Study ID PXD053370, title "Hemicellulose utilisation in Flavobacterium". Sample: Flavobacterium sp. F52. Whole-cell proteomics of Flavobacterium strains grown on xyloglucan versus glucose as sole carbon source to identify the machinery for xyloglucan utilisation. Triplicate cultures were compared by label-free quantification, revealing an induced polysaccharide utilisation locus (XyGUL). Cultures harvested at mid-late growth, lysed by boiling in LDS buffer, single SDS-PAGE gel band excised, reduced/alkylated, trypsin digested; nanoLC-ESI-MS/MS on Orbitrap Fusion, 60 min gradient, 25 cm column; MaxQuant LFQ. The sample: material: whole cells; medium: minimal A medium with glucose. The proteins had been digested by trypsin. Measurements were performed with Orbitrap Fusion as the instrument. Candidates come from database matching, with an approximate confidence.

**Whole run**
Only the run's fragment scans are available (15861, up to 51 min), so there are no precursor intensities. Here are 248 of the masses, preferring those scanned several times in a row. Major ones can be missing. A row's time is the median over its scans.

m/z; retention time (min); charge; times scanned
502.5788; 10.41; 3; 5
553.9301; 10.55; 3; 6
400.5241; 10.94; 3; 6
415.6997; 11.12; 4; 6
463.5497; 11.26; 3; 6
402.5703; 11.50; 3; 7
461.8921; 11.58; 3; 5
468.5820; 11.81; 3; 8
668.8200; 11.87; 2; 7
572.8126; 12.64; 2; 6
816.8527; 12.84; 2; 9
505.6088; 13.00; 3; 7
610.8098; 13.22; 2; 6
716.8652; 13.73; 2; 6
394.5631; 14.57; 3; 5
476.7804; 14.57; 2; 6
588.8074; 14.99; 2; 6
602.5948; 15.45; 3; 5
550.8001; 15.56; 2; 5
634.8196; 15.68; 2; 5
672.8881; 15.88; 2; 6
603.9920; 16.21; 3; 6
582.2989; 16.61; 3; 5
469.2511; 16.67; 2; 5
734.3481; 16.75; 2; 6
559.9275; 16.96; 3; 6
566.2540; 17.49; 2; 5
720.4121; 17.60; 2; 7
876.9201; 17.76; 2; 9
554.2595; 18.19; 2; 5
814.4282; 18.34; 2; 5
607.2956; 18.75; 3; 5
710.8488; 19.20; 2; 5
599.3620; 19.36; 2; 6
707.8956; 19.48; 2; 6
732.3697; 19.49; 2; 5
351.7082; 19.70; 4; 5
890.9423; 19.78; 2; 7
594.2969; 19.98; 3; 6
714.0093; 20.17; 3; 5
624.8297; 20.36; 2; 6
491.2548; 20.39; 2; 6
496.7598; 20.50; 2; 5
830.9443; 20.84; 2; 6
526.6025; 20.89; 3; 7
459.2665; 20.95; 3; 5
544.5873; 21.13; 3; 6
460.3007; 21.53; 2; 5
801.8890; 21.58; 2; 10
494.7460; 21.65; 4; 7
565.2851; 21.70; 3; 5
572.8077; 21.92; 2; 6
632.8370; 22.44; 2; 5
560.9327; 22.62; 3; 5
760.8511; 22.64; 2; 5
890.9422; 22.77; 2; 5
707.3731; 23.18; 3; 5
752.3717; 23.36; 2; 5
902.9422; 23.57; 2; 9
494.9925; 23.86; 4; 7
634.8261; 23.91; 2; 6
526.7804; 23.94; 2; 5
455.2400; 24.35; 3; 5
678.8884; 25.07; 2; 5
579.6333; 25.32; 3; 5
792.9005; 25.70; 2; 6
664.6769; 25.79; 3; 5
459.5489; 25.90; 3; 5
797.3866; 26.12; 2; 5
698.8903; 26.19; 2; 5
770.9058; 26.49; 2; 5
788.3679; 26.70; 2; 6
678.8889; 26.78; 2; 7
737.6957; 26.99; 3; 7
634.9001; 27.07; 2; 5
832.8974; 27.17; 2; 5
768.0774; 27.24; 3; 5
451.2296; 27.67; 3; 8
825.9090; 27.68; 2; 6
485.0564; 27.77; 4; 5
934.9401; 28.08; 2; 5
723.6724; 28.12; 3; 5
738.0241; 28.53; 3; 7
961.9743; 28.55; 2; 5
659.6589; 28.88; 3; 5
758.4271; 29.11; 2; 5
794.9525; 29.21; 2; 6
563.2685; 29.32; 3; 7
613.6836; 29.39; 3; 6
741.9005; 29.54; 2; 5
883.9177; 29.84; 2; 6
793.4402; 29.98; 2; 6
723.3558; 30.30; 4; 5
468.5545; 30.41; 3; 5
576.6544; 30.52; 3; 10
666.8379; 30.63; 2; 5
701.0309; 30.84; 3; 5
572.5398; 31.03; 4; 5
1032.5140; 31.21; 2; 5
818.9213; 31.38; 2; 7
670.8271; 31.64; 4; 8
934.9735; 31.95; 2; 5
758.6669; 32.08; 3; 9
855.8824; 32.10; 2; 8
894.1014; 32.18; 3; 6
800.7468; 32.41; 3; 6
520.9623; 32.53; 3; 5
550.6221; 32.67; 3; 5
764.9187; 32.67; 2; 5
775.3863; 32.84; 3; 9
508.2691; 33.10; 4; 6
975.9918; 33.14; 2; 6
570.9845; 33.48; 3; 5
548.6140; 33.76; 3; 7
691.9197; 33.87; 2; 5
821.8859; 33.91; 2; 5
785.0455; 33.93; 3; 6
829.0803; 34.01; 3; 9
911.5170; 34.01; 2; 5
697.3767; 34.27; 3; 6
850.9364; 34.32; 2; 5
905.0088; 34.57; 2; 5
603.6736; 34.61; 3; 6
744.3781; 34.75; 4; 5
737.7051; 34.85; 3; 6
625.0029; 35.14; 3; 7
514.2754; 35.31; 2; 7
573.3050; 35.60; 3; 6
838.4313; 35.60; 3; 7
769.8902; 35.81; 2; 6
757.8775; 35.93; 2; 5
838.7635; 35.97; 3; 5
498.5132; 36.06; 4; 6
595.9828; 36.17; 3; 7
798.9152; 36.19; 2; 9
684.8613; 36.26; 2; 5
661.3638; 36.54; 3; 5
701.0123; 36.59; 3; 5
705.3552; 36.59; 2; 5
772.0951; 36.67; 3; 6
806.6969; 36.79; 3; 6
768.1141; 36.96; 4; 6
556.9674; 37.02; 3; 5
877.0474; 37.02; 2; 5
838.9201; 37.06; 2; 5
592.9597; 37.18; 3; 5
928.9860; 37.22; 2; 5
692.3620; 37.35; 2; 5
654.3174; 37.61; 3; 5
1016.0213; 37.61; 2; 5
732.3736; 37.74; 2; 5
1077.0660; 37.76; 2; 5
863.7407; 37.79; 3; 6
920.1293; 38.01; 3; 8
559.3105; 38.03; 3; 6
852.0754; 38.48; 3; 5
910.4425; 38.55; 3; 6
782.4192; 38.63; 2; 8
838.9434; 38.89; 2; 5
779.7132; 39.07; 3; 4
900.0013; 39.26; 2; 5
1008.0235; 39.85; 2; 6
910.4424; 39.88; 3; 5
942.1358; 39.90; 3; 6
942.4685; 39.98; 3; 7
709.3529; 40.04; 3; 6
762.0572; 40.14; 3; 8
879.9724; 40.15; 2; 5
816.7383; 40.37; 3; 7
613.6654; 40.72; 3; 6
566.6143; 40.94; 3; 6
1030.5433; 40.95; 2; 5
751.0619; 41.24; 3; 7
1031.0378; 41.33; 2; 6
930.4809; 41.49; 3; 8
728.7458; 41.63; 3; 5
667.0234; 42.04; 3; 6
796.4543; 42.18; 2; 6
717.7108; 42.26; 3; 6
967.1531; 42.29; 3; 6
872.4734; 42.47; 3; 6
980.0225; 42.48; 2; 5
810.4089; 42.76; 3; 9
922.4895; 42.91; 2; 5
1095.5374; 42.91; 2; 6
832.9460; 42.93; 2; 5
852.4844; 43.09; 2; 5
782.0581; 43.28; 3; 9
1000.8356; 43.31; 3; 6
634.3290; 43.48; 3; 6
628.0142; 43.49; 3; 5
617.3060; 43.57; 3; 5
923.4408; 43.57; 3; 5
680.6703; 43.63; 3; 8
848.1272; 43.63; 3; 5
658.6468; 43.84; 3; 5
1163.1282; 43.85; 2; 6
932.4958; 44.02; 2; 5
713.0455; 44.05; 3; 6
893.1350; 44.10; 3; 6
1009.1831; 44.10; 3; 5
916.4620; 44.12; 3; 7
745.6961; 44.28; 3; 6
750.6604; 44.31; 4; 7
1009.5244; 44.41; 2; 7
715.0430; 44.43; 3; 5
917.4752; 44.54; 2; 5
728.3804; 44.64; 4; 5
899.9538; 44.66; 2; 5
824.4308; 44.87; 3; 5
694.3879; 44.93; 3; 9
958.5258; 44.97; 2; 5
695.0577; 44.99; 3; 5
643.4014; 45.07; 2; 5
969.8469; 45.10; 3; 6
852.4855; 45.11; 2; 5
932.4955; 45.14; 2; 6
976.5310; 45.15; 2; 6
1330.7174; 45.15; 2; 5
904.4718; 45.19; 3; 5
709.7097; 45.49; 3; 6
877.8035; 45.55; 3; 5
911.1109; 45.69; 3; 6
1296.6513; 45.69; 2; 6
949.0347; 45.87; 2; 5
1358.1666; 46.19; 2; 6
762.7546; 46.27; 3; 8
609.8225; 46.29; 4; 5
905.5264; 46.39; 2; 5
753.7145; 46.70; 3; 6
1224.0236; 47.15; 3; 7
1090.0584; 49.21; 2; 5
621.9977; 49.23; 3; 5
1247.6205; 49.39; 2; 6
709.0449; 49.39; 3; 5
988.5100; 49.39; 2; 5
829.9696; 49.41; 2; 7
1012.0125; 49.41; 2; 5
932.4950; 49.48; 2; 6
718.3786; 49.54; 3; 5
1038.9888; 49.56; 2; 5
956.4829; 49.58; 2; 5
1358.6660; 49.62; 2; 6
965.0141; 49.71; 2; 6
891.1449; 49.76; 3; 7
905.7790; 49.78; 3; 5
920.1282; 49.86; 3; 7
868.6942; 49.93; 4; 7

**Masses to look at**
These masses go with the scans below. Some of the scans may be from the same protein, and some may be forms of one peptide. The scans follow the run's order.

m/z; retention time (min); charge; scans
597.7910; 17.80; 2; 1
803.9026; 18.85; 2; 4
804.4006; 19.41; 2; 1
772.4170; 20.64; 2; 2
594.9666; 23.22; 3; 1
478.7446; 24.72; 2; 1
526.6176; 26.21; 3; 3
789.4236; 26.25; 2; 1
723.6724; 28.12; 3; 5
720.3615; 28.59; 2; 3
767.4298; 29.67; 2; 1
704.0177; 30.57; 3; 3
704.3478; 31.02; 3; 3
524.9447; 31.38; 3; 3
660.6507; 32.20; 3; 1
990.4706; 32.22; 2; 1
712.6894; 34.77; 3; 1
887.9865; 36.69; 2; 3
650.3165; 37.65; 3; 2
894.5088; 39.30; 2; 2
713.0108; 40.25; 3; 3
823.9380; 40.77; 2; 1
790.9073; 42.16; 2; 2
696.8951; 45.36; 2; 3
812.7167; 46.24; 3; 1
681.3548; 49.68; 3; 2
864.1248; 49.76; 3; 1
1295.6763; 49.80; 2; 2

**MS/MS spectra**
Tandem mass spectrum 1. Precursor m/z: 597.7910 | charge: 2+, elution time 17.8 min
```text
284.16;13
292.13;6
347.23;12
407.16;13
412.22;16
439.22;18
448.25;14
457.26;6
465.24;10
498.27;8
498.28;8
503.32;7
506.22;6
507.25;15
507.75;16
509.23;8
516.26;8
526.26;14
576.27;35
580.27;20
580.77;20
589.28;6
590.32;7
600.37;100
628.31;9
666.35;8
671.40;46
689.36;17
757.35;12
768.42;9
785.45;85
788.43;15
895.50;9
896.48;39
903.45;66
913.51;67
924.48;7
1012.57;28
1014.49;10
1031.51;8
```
What each peak is: y3 at 439.22, y4 at 576.27, y5 at 689.36, y6 at 788.43, y7 at 903.45, y8 at 1031.51, y8^2 at 516.26, b2 at 292.13, b3 at 407.16, b4 at 506.22, y8-NH3 at 1014.49, y8-H2O^2 at 507.25, y8-NH3^2 at 507.75, prec-NH3^2 at 589.28, internal DVIH at 465.24
Leading candidate: YQDVIHYEK
Conf.: 0.99

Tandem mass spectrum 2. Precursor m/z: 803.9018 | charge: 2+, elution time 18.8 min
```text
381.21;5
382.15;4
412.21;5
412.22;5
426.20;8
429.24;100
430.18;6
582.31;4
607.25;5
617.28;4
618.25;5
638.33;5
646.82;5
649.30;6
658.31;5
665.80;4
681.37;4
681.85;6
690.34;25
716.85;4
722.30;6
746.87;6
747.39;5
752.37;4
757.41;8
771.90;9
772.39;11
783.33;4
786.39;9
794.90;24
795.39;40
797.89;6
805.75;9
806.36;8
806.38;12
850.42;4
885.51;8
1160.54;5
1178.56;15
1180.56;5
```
What each peak is: y4 at 429.24, y7 at 757.41, y8 at 885.51, y10^2 at 582.31, y11^2 at 646.82, y12^2 at 690.34, y13^2 at 746.87, b6 at 722.30, b10 at 1178.56, b11^2 at 638.33, y4-NH3 at 412.22, b4-H2O at 426.20, b10-H2O at 1160.54, prec-H2O^2 at 794.90, prec-NH3^2 at 795.39
Leading candidate: NLSEYDKNTIPNAK
Conf.: 0.99

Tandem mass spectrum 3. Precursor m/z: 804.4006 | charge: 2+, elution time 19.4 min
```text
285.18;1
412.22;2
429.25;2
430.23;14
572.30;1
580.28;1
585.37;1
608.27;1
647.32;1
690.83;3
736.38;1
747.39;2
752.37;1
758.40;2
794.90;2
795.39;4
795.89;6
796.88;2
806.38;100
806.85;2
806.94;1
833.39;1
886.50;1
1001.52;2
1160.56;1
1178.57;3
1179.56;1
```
Against scan 2, this peptide measures about 1.00 Da heavier. Recurring here: scan 2's b10. Moved by the same mass, divided by the ion's charge: that scan's y7 to 758.40, y8 to 886.50, y11^2 to 647.32, y12^2 to 690.83, y13^2 to 747.39.
What each peak is: y4 at 430.23, y7 at 758.40, y8 at 886.50, y9 at 1001.52, y11^2 at 647.32, y12^2 at 690.83, y13^2 at 747.39, b10 at 1178.57, y4-H2O at 412.22, b10-H2O at 1160.56, prec-H2O^2 at 795.39, prec-NH3^2 at 795.89
Leading candidate: NLSEYDKNTIPN[Deamidated]AK
Conf.: 0.90

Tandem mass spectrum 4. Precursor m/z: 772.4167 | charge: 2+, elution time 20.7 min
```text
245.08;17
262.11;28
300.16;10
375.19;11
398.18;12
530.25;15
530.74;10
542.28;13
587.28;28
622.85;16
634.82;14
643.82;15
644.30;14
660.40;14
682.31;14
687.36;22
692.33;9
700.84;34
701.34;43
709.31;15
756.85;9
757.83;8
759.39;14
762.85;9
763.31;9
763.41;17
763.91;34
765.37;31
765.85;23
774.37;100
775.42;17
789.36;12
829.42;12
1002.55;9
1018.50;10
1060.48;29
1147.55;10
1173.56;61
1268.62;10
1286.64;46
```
What each peak is: y6 at 660.40, y7 at 775.42, y9 at 1002.55, y12^2 at 687.36, b3 at 300.16, b5 at 542.28, prec-H2O^2 at 763.41, prec-NH3^2 at 763.91
Leading candidate: GIELENIDAADKKK
Conf.: 0.90

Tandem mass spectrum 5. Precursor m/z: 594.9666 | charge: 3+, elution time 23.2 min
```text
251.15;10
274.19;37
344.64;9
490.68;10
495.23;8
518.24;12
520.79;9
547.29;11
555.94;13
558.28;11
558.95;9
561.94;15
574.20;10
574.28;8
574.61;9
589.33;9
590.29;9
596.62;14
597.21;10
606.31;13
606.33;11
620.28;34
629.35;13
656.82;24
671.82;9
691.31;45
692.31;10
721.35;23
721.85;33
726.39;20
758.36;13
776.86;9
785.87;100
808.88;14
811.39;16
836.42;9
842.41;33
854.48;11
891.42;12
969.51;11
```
What each peak is: y2 at 274.19, y5 at 589.33, y6 at 726.39, y7 at 854.48, y8 at 969.51, y11^2 at 656.82, y12^2 at 721.35, y13^2 at 785.87, y14^2 at 842.41, y14^3 at 561.94, y13-H2O^2 at 776.86, internal HL at 251.15, y12^2+i at 721.85
Leading candidate: VLEEDEVDKHLSDVR
Conf.: 0.99

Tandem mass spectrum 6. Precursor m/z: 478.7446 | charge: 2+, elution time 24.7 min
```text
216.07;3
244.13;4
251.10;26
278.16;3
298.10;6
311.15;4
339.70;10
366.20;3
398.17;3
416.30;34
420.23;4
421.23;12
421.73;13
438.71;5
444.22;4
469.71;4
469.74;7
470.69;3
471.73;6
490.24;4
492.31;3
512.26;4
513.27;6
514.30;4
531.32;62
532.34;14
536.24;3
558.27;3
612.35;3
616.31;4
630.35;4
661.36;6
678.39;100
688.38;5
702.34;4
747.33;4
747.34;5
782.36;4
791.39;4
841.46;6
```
What each peak is: y3 at 416.30, y4 at 531.32, y5 at 678.39, y5^2 at 339.70, y6 at 841.46, y6^2 at 421.23, b6 at 782.36, y4-NH3 at 514.30, y5-NH3 at 661.36, a2 at 251.10, a3 at 398.17, prec-H2O^2 at 469.74, y6^2+i at 421.73
Leading candidate: DYFDKLR
Conf.: 0.99

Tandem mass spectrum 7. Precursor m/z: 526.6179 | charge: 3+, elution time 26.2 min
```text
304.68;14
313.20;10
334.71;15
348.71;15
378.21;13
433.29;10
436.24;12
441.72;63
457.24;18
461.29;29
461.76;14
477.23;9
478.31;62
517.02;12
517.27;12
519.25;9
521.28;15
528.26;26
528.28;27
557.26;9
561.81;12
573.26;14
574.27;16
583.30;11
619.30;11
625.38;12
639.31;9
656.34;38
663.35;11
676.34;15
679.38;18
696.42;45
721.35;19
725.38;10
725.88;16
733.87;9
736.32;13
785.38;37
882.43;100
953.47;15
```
What each peak is: y3 at 457.24, y4 at 528.28, y5 at 656.34, y6 at 785.38, y7 at 882.43, y7^2 at 441.72, y8 at 953.47, y8^2 at 477.23, y10^2 at 619.30, y12^2 at 725.38, b4 at 478.31, b5 at 625.38, b5^2 at 313.20, b6 at 696.42, b6^2 at 348.71, b8^2 at 461.76, y5-NH3 at 639.31, b4-NH3 at 461.29, b5-NH3^2 at 304.68, b6-NH3 at 679.38, b9-NH3^2 at 517.27, internal PEQAF at 573.26, internal PEQAFY at 736.32, y12^2+i at 725.88
Leading candidate: KVLHFAPEQAFYK
Conf.: 0.99

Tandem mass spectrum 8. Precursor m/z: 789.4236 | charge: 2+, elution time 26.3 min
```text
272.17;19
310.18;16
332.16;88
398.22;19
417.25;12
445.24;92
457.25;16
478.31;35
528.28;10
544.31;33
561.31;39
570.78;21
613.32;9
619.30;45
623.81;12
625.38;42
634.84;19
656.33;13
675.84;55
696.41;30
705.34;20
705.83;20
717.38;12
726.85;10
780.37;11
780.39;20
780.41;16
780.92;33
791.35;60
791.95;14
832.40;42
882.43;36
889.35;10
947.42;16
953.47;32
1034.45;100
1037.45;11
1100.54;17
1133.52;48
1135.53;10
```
The same neutral mass as scan 7, in a different charge state and at about the same time. The peaks in common include scan 7's b5, b6, y3, y4, y5, y7, y8 and y10^2.
What each peak is: y2 at 310.18, y3 at 457.25, y4 at 528.28, y5 at 656.33, y7 at 882.43, y8 at 953.47, y9 at 1100.54, y10^2 at 619.30, y11^2 at 675.84, b4 at 478.31, b5 at 625.38, b6 at 696.41, b10^2 at 561.31, b11^2 at 634.84, prec-H2O^2 at 780.41, prec-NH3^2 at 780.92
Leading candidate: KVLHFAPEQAFYK
Conf.: 0.99

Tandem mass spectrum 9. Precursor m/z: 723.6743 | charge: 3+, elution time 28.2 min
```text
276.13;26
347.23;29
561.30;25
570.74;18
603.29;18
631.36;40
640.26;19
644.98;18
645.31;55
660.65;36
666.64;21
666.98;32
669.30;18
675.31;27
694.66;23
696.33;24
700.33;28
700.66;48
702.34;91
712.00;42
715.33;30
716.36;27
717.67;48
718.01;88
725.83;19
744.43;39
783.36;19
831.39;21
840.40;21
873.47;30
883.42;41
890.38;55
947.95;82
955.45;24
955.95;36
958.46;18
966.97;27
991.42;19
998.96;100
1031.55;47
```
What each peak is: y3 at 347.23, y5 at 631.36, y6 at 744.43, y7 at 873.47, y9 at 1031.55, y14^2 at 831.39, y16^2 at 955.45, y17^2 at 998.96, b6 at 645.31, b9 at 991.42, y17-CH4SO^2 at 966.97, b12-NH3^2 at 640.26, prec-CH4SO^3 at 702.34, prec-H2O^3 at 717.67, prec-NH3^3 at 718.01, y16^2+i at 955.95
Leading candidate: ATSFTHAM[Oxidation]QM[Oxidation]GTEIFHSLK
Conf.: 0.99

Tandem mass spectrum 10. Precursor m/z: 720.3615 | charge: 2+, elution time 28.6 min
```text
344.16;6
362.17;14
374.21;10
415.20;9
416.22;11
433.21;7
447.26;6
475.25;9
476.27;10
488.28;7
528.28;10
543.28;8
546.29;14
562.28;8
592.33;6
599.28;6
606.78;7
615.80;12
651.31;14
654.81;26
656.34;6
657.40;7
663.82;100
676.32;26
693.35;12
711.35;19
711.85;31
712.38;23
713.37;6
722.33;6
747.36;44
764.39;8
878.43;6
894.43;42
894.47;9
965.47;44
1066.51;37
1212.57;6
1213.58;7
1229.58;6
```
What each peak is: y5 at 562.28, y6 at 676.32, y7 at 747.36, y8 at 894.43, y10 at 1066.51, y11 at 1229.58, y12^2 at 663.82, b3 at 374.21, b4 at 475.25, b5 at 546.29, b6 at 693.35, b7 at 764.39, b8 at 878.43, b9 at 965.47, y11-NH3^2 at 606.78, y12-H2O^2 at 654.81, b5-H2O at 528.28, a4 at 447.26, prec-H2O^2 at 711.35, prec-NH3^2 at 711.85, internal PYT-H2O at 344.16, internal PYT at 362.17, internal PYTA at 433.21, internal PYTAFA at 651.31
Leading candidate: LPYTAFANSDNVK
Conf.: 0.99

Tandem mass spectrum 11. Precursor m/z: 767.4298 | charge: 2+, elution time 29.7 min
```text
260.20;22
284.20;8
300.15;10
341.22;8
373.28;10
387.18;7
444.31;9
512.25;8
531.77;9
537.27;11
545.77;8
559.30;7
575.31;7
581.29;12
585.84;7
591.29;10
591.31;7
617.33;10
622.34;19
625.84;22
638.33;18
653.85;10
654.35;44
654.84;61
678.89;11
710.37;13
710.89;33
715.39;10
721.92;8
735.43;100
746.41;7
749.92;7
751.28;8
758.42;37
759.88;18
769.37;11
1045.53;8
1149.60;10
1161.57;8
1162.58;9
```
What each peak is: y2 at 260.20, y3 at 373.28, y4 at 444.31, y10 at 1149.60, y10^2 at 575.31, y11^2 at 625.84, y12^2 at 654.35, y13^2 at 710.89, b3 at 284.20, b7 at 715.39, b10^2 at 545.77, b11 at 1161.57, b11^2 at 581.29, y11-NH3^2 at 617.33, y12-CH4SO^2 at 622.34, y13-CH4SO^2 at 678.89, prec-CH4SO^2 at 735.43, prec-H2O^2 at 758.42, internal DIA at 300.15, internal IGTD at 387.18, y12^2+i at 654.84, b11+i at 1162.58
Leading candidate: LIGTDSKM[Oxidation]DIALLK
Conf.: 0.99

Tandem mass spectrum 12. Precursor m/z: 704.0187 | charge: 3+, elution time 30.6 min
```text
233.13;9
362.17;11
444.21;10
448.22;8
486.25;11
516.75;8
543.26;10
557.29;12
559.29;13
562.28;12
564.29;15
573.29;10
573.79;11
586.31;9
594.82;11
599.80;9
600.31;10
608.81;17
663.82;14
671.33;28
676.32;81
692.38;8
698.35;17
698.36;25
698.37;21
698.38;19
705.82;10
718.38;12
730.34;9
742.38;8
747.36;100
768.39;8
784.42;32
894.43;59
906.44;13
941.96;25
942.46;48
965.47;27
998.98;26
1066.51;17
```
Compared with scan 10, the neutral mass is about 670.33 Da heavier. Shared peaks include that scan's y5, y6, y7, y8, y10 and y12^2.
What each peak is: y5 at 562.28, y6 at 676.32, y7 at 747.36, y8 at 894.43, y9 at 965.47, y10 at 1066.51, y12^2 at 663.82, y16^2 at 906.44, y17^2 at 941.96, y18^2 at 998.98, b6 at 671.33, b7 at 784.42, b10^2 at 573.29, b11^2 at 608.81, y7-NH3 at 730.34, b10-H2O^2 at 564.29, b11-H2O^2 at 599.80, prec-NH3^3 at 698.35, internal PYT at 362.17, internal ADEK at 444.21, internal DEKL at 486.25, b10^2+i at 573.79, b11-H2O^2+i at 600.31, y17^2+i at 942.46
Leading candidate: INADEKLPYTAFANSDNVK
Conf.: 0.99

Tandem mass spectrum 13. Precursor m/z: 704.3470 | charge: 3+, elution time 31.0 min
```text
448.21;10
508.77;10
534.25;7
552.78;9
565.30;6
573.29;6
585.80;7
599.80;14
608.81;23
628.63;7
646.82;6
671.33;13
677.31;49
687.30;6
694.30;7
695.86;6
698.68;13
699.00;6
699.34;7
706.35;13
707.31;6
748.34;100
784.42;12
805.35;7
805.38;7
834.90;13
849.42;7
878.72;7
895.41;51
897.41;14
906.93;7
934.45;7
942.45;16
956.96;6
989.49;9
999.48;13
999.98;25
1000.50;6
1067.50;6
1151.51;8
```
Relative to scan 12, this peptide measures about 0.98 Da heavier. Shared peaks include that scan's b6, b7, b10^2 and b11^2. Shifted by that mass, divided by the ion's charge: scan 12's y6 to 677.31, y7 to 748.34, y8 to 895.41, y10 to 1067.50, y16^2 to 906.93.
What each peak is: y6 at 677.31, y7 at 748.34, y8 at 895.41, y8^2 at 448.21, y10 at 1067.50, y10^2 at 534.25, y15^2 at 849.42, y16^2 at 906.93, y17^2 at 942.45, y17^3 at 628.63, y18^2 at 999.48, b6 at 671.33, b7 at 784.42, b10^2 at 573.29, b11^2 at 608.81, b11-H2O^2 at 599.80, y18^2+i at 999.98
Leading candidate: INADEKLPYTAFANSDN[Deamidated]VK
Conf.: 0.50
Not ruled out: INADEKLPYTAFAN[Deamidated]SDNVK (confidence 0.45)

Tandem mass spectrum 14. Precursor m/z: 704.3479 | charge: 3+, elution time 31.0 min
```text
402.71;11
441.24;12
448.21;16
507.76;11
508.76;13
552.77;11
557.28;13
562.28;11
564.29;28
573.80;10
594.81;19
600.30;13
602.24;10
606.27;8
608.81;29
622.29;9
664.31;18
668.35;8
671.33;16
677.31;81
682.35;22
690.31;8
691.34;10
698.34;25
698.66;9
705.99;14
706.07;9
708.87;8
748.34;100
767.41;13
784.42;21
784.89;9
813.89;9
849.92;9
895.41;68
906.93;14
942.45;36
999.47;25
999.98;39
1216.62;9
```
Compared with scan 12, this peptide measures about 0.99 Da heavier. Recurring here: scan 12's b6, b7, b11^2 and y5. Shifted by that mass, divided by the ion's charge: scan 12's y6 to 677.31, y7 to 748.34, y8 to 895.41, y12^2 to 664.31, y16^2 to 906.93.
What each peak is: y5 at 562.28, y6 at 677.31, y7 at 748.34, y8 at 895.41, y8^2 at 448.21, y12^2 at 664.31, y14^2 at 784.89, y16^2 at 906.93, y17^2 at 942.45, y18^2 at 999.47, b6 at 671.33, b7 at 784.42, b8^2 at 441.24, b11 at 1216.62, b11^2 at 608.81, b12^2 at 682.35, b10-H2O^2 at 564.29, b11-NH3^2 at 600.30, b13-H2O^2 at 708.87, prec-H2O^3 at 698.34, prec-NH3^3 at 698.66, y18^2+i at 999.98
Leading candidate: INADEKLPYTAFAN[Deamidated]SDNVK
Conf.: 0.85
Not ruled out: INADEKLPYTAFANSDN[Deamidated]VK (confidence 0.10)

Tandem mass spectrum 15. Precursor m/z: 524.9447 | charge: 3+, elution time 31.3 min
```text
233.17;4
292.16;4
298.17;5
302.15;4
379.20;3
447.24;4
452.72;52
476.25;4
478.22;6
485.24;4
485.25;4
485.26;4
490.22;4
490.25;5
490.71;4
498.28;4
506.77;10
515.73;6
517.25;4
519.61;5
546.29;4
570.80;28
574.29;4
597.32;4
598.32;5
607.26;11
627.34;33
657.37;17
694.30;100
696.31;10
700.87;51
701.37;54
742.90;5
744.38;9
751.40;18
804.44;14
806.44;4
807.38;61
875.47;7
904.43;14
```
What each peak is: y3 at 447.24, y5 at 657.37, y6 at 804.44, y7 at 875.47, y8^2 at 506.77, y10^2 at 570.80, y11^2 at 627.34, y12^2 at 700.87, y13^2 at 751.40, b3-H2O at 302.15, a3 at 292.16, internal LGAH at 379.20, y12^2+i at 701.37
Leading candidate: ATFLGAHAFPLHYK
Conf.: 0.99

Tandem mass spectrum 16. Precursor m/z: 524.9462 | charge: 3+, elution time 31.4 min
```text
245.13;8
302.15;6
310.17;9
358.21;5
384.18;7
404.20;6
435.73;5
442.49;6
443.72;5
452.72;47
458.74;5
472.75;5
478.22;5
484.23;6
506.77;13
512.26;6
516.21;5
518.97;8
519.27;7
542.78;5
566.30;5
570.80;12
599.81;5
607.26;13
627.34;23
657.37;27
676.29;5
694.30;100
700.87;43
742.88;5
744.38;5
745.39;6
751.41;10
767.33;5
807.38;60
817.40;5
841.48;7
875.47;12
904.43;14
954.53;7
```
Same precursor as scan 15 and at about the same time. Recurring here: that scan's y5, y7, y8^2, y10^2, y11^2, y12^2 and y13^2.
What each peak is: y2 at 310.17, y5 at 657.37, y7 at 875.47, y8^2 at 506.77, y10^2 at 570.80, y11^2 at 627.34, y12^2 at 700.87, y13^2 at 751.41, b9^2 at 458.74, y13-NH3^2 at 742.88, b3-H2O at 302.15, prec-NH3^3 at 519.27, internal FPL at 358.21
Leading candidate: ATFLGAHAFPLHYK
Conf.: 0.99

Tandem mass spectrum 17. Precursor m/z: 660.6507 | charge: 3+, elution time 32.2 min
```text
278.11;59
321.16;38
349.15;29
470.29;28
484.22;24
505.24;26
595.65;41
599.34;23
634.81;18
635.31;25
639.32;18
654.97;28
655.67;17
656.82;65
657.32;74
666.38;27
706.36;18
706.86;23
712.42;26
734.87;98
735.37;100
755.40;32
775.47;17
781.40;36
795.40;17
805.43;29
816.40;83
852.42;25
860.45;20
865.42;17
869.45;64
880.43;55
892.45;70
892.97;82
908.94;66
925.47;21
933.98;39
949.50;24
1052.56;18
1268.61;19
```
What each peak is: y7 at 865.42, y11^2 at 656.82, y12^2 at 706.36, y13^2 at 734.87, y14^2 at 816.40, y16^2 at 880.43, y17^2 at 908.94, b3 at 278.11, b4 at 349.15, y5-H2O at 639.32, a4 at 321.16, prec-NH3^3 at 654.97, y11^2+i at 657.32, y12^2+i at 706.86, y13^2+i at 735.37
Leading candidate: YGGAYGVGVQYAHEMLKH
Conf.: 0.90

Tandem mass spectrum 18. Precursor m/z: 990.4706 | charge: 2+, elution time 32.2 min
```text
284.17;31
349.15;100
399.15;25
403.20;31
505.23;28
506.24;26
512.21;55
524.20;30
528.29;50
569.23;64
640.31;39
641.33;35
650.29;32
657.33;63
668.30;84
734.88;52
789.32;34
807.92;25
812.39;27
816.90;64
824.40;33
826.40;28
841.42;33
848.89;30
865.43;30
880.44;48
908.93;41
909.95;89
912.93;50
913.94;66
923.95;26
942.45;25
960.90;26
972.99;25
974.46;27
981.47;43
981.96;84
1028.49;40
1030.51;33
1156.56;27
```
Same neutral mass as scan 17, in a different charge state and at about the same time. Shared peaks include that scan's b4, y7, y13^2, y16^2 and y17^2.
What each peak is: y2 at 284.17, y4 at 528.29, y5 at 657.33, y7 at 865.43, y8 at 1028.49, y9 at 1156.56, y13^2 at 734.88, y16^2 at 880.44, y17^2 at 908.93, b4 at 349.15, b5 at 512.21, b6 at 569.23, b7 at 668.30, b9 at 824.40, b16^2 at 848.89, b17^2 at 912.93, y5-NH3 at 640.31, b7-H2O at 650.29, prec-H2O^2 at 981.47, prec-NH3^2 at 981.96
Leading candidate: YGGAYGVGVQYAHEMLKH
Conf.: 0.99

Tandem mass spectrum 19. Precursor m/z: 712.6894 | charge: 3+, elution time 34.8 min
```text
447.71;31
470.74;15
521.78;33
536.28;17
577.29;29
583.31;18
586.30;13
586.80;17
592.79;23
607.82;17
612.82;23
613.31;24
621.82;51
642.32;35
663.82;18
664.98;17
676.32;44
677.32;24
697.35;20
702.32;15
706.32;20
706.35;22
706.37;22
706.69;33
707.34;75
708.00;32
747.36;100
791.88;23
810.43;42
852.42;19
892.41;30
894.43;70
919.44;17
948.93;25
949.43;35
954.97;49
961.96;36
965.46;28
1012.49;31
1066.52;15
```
What each peak is: no ion series assigned
Leading candidate: not identified

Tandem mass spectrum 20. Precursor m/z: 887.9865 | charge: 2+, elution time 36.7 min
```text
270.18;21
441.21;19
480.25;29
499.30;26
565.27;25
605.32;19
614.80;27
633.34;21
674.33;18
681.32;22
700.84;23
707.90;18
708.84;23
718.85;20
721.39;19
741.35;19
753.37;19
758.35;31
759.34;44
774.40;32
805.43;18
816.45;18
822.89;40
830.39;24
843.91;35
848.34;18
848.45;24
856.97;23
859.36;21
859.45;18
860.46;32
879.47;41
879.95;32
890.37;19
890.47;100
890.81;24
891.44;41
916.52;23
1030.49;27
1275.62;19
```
What each peak is: y8 at 859.45, b5 at 633.34, b8 at 916.52, prec-NH3^2 at 879.47
Leading candidate: KNLNYIGLGQLDLDAK
Conf.: 0.60
Not ruled out: none of these (confidence 0.40)

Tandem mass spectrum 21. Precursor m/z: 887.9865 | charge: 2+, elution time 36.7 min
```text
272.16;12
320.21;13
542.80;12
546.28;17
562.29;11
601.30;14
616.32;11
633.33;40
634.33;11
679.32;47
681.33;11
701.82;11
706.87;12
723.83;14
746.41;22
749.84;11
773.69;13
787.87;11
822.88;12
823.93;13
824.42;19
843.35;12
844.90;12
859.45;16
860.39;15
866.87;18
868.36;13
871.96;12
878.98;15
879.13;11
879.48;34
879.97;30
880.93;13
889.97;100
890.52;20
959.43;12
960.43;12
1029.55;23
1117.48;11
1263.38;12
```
What each peak is: y8 at 859.45, y10 at 1029.55, y15^2 at 823.93, b5 at 633.33, b6 at 746.41, b10-NH3^2 at 542.80, prec-H2O^2 at 878.98, prec-NH3^2 at 879.48
Leading candidate: KNLNYIGLGQLDLDAK
Conf.: 0.90

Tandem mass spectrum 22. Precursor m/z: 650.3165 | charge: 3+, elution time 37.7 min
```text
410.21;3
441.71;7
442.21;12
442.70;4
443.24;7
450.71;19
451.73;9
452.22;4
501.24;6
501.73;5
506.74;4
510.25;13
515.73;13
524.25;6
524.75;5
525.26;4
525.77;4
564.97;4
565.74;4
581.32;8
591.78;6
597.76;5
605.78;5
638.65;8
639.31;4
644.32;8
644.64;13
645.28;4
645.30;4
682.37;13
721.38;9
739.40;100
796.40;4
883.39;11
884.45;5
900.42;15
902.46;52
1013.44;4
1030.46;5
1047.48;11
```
What each peak is: y5 at 581.32, y6 at 682.37, y7 at 739.40, y8 at 902.46, y8^2 at 451.73, y9^2 at 525.26, b3 at 443.24, b7 at 900.42, b7^2 at 450.71, b8 at 1047.48, b8^2 at 524.25, b9^2 at 605.78, y7-H2O at 721.38, y8-H2O at 884.45, b7-NH3 at 883.39, b7-H2O^2 at 441.71, b8-NH3 at 1030.46, b8-NH3^2 at 515.73, prec-H2O^3 at 644.32, prec-NH3^3 at 644.64
Leading candidate: QKWLDNDFYGTTFSVK
Conf.: 0.90

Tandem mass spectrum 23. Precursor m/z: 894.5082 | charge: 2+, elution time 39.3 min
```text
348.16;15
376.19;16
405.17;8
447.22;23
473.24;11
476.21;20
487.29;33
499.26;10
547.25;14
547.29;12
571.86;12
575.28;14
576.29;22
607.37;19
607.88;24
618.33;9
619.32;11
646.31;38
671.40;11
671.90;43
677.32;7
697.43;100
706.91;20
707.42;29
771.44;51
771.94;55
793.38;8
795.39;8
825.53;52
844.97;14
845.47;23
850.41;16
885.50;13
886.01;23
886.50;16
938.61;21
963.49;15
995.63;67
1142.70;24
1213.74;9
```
What each peak is: y5 at 487.29, y7 at 697.43, y8 at 825.53, y9 at 938.61, y10 at 995.63, y11 at 1142.70, y11^2 at 571.86, y12 at 1213.74, y12^2 at 607.37, y14^2 at 671.40, y15^2 at 706.91, y16^2 at 771.44, y17^2 at 844.97, b3 at 376.19, b4 at 447.22, b6 at 575.28, b7 at 646.31, b8 at 793.38, b9 at 850.41, b10 at 963.49, b16^2 at 771.94, a6 at 547.29, a7 at 618.33, prec-H2O^2 at 885.50, internal FEA at 348.16, internal FEAG at 405.17, y12^2+i at 607.88, y15^2+i at 707.42, y17^2+i at 845.47
Leading candidate: VFEAGAAFGIKPIGLAAR
Conf.: 0.99

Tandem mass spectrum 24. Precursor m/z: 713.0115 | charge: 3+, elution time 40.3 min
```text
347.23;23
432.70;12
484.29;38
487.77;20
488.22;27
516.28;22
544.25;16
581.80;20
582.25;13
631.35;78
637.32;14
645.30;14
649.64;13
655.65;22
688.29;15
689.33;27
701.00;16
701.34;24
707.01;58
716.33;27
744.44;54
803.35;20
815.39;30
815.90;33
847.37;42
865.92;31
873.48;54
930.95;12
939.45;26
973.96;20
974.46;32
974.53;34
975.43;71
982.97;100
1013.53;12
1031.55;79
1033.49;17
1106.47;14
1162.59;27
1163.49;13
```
Compared with scan 9, the neutral mass is about 31.99 Da lighter. Shared peaks include that scan's b6, y3, y5, y6, y7 and y9. Shifted by that mass, divided by the ion's charge: scan 9's y14^2 to 815.39, y16^2 to 939.45, y17^2 to 982.97.
What each peak is: y3 at 347.23, y4 at 484.29, y5 at 631.35, y6 at 744.44, y7 at 873.48, y8 at 974.53, y8^2 at 487.77, y9 at 1031.55, y9^2 at 516.28, y10 at 1162.59, y10^2 at 581.80, y14^2 at 815.39, y15^2 at 865.92, y16^2 at 939.45, y17^2 at 982.97, y17^3 at 655.65, y18^2 at 1033.49, y18^3 at 689.33, b6 at 645.30, b7 at 716.33, b8 at 847.37, b9 at 975.43, b9^2 at 488.22, b10 at 1106.47, b11 at 1163.49, b11^2 at 582.25, y9-H2O at 1013.53, y11-NH3^2 at 637.32, y16-NH3^2 at 930.95, y17-H2O^2 at 973.96, y17-NH3^2 at 974.46, b13-H2O^2 at 688.29, prec-H2O^3 at 707.01, y14^2+i at 815.90
Leading candidate: ATSFTHAMQMGTEIFHSLK
Conf.: 0.99

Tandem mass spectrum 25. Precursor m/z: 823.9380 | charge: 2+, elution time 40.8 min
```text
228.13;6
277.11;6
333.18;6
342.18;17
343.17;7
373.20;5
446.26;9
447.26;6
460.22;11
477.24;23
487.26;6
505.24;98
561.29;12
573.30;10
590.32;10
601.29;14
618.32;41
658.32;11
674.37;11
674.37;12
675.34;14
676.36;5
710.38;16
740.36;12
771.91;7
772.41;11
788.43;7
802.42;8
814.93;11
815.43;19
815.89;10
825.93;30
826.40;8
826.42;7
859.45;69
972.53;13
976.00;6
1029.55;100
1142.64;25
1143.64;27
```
Against scan 21, the neutral mass is about 128.10 Da lighter. Shared peaks include that scan's y8 and y10. Shifted by that mass: that scan's b5 to 505.24 (b4 here), b6 to 618.32 (b5 here).
What each peak is: y3 at 333.18, y4 at 446.26, y5 at 561.29, y6 at 674.37, y7 at 802.42, y8 at 859.45, y9 at 972.53, y10 at 1029.55, y11 at 1142.64, y13^2 at 710.38, b2 at 228.13, b3 at 342.18, b4 at 505.24, b5 at 618.32, b6 at 675.34, b7 at 788.43, b5-NH3 at 601.29, b6-NH3 at 658.32, a4 at 477.24, a5 at 590.32, prec-H2O^2 at 814.93, prec-NH3^2 at 815.43, internal YIGL at 447.26, y11+i at 1143.64
Leading candidate: NLNYIGLGQLDLDAK
Conf.: 0.99

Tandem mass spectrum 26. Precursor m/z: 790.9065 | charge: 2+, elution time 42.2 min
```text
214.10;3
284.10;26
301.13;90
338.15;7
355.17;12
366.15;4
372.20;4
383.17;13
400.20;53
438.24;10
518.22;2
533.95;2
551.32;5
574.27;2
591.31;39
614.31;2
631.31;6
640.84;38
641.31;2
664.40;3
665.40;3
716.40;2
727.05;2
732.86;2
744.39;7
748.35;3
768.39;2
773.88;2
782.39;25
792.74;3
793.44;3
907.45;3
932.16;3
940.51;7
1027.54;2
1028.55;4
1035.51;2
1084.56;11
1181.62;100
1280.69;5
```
What each peak is: y4 at 438.24, y5 at 551.32, y6 at 664.40, y7 at 793.44, y8 at 940.51, y9 at 1027.54, y10 at 1084.56, y11 at 1181.62, y11^2 at 591.31, y12 at 1280.69, y12^2 at 640.84, b2 at 301.13, b3 at 400.20, b6 at 641.31, b2-NH3 at 284.10, b3-NH3 at 383.17, a3 at 372.20, prec-NH3^2 at 782.39, internal PGSFEL at 631.31
Leading candidate: WNVPGSFELIYGAK
Conf.: 0.99

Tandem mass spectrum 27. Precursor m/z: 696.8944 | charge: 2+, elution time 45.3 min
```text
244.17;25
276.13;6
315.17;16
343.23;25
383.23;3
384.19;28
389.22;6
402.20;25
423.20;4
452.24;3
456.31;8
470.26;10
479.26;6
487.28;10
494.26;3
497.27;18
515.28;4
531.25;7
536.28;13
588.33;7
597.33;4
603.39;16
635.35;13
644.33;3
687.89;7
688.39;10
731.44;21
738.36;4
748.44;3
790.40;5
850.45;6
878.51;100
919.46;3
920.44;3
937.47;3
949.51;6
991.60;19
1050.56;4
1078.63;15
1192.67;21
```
What each peak is: y2 at 244.17, y3 at 343.23, y4 at 456.31, y5 at 603.39, y6 at 731.44, y7 at 878.51, y8 at 991.60, y9 at 1078.63, y10 at 1192.67, b3 at 315.17, b4 at 402.20, b5 at 515.28, b7 at 790.40, b8 at 937.47, b9 at 1050.56, y10-NH3^2 at 588.33, b4-H2O at 384.19, b5-H2O at 497.27, b6-H2O at 644.33, b8-H2O at 919.46, b8-NH3 at 920.44, a5 at 487.28, prec-H2O^2 at 687.89, prec-NH3^2 at 688.39, internal FQ at 276.13, internal IFQ at 389.22, internal FQF at 423.20, internal IFQF at 536.28
Leading candidate: SINSIFQFLVPK
Conf.: 0.99

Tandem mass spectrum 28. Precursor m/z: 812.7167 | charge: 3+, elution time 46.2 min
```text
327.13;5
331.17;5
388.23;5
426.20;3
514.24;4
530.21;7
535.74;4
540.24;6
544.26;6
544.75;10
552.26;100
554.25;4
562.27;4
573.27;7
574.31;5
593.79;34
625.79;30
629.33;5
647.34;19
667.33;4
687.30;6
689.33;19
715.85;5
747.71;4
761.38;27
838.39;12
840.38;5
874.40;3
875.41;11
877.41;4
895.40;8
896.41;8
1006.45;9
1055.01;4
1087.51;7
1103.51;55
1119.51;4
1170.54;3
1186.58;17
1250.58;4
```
What each peak is: y4 at 388.23, y5 at 574.31, y6 at 689.33, y7 at 875.41, y8 at 1006.45, y9 at 1103.51, y9^2 at 552.26, y10 at 1250.58, y10^2 at 625.79, y14^2 at 838.39, y15^2 at 895.40, b6 at 647.34, b7 at 761.38, b10 at 1087.51, b11 at 1186.58, b6-H2O at 629.33, internal NPD at 327.13, internal PDNV at 426.20, internal PMWD at 530.21, internal PDNVF at 573.27
Leading candidate: VTEFGINPDNVFPMWDWVGGR
Conf.: 0.99

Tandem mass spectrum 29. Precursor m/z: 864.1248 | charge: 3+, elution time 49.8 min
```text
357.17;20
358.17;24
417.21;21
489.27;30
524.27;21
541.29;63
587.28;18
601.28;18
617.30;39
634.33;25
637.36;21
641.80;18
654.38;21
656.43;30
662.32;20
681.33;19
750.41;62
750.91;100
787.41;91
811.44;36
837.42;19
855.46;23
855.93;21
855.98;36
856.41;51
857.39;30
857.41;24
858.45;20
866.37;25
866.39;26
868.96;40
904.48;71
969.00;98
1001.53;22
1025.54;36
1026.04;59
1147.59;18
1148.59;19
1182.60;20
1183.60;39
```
What each peak is: y4 at 417.21, y6 at 617.30, y8 at 787.41, y10 at 1001.53, b4 at 489.27, b3-H2O at 358.17, prec-NH3^3 at 858.45
Leading candidate: EFVLVGGTNLNTSGTVTLGIAEGGQR
Conf.: 0.60
Not ruled out: none of these (confidence 0.40)

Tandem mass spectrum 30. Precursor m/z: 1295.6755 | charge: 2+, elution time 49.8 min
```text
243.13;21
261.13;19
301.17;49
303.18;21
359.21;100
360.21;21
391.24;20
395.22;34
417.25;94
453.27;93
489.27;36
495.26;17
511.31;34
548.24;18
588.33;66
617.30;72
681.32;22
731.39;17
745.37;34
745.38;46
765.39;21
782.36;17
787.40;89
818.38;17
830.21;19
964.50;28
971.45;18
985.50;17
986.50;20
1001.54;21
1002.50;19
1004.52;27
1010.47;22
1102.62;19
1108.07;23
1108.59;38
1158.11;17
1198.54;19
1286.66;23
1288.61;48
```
What each peak is: y2 at 303.18, y3 at 360.21, y6 at 617.30, y8 at 787.40, y10 at 1001.54, y23^2 at 1108.07, b4 at 489.27, b5 at 588.33, y20-H2O^2 at 964.50, prec-H2O^2 at 1286.66
Leading candidate: EFVLVGGTNLNTSGTVTLGIAEGGQR
Conf.: 0.90

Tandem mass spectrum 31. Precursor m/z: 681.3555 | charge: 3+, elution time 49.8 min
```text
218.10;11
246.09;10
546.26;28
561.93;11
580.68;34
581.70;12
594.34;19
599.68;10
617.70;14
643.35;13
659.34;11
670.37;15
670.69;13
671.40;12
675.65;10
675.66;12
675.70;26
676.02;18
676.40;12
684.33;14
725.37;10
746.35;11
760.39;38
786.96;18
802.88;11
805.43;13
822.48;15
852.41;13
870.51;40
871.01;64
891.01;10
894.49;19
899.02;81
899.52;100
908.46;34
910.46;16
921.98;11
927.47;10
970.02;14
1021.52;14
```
What each peak is: no ion series assigned
Leading candidate: no peptide assigned

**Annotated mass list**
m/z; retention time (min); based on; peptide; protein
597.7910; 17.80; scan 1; YQDVIHYEK; Acyl-CoA reductase (LuxC) (A0ABY0LI90)
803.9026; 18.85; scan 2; NLSEYDKNTIPNAK; ribH
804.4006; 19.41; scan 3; NLSEYDKNTIPN[Deamidated]AK; ribH
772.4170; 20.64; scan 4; GIELENIDAADKKK; Protease (A0A444W4D5)
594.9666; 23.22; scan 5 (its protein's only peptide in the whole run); VLEEDEVDKHLSDVR; acm (rests on one peptide)
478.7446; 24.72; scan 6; DYFDKLR; Methyltransferase type 11 (A0A444W264)
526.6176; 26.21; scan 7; KVLHFAPEQAFYK; Methyltransferase type 11 (A0A444W264)
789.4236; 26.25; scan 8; KVLHFAPEQAFYK; Methyltransferase type 11 (A0A444W264)
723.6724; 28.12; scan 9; ATSFTHAM[Oxidation]QM[Oxidation]GTEIFHSLK; -
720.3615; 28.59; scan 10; LPYTAFANSDNVK; Protease (A0A444W4D5)
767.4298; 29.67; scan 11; LIGTDSKM[Oxidation]DIALLK; Protease (A0A444W4D5)
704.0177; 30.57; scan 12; INADEKLPYTAFANSDNVK; Protease (A0A444W4D5)
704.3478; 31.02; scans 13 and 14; INADEKLPYTAFAN[Deamidated]SDNVK (site uncertain); Protease (A0A444W4D5)
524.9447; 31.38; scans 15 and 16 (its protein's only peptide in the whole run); ATFLGAHAFPLHYK; hutI (rests on one peptide)
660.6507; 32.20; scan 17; YGGAYGVGVQYAHEMLKH; Isochorismatase family protein (A0A1G5JZE9)
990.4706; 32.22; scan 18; YGGAYGVGVQYAHEMLKH; Isochorismatase family protein (A0A1G5JZE9)
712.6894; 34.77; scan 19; unlabelled; -
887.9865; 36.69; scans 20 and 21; KNLNYIGLGQLDLDAK; Tetratricopeptide repeat protein (A0AAC9D442)
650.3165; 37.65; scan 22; QKWLDNDFYGTTFSVK; -
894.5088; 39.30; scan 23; VFEAGAAFGIKPIGLAAR; a variant or close relative of gcvT
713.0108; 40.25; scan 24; ATSFTHAMQMGTEIFHSLK; -
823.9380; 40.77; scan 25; NLNYIGLGQLDLDAK; Tetratricopeptide repeat protein (A0AAC9D442)
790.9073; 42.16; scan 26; WNVPGSFELIYGAK; ribH
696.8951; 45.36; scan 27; SINSIFQFLVPK; Phosphate transport regulator related to PhoU (A0A1G5DR99)
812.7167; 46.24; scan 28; VTEFGINPDNVFPMWDWVGGR; -
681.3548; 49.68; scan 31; unlabelled; -
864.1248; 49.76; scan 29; EFVLVGGTNLNTSGTVTLGIAEGGQR (uncertain); -
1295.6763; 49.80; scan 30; EFVLVGGTNLNTSGTVTLGIAEGGQR; -

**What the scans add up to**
- Scans 2, 3 and 26: 2 peptides of 6,7-dimethyl-8-ribityllumazine synthase (ribH, A0AAC9GJR7, Flavobacterium anhuiense). These scans cover residues 7-20 and 60-73 of its 190 residues.
- Scans 4, 10, 11, 12, 13 and 14: 4 peptides of Protease (NU08_0005, A0A444W4D5, Flavobacterium anhuiense). These scans cover residues 143-175 and 381-394 of its 466 residues.
- Scans 6, 7 and 8: 2 peptides of Methyltransferase type 11 (NU08_1455, A0A444W264, Flavobacterium anhuiense). These scans cover residues 91-103 and 212-218 of its 257 residues.
- Scans 21 and 25: 2 peptides of Tetratricopeptide repeat protein (BB050_02039, A0AAC9D442, Flavobacterium anhuiense). These scans cover residues 86-101 of its 555 residues. Scan 20 may belong here too.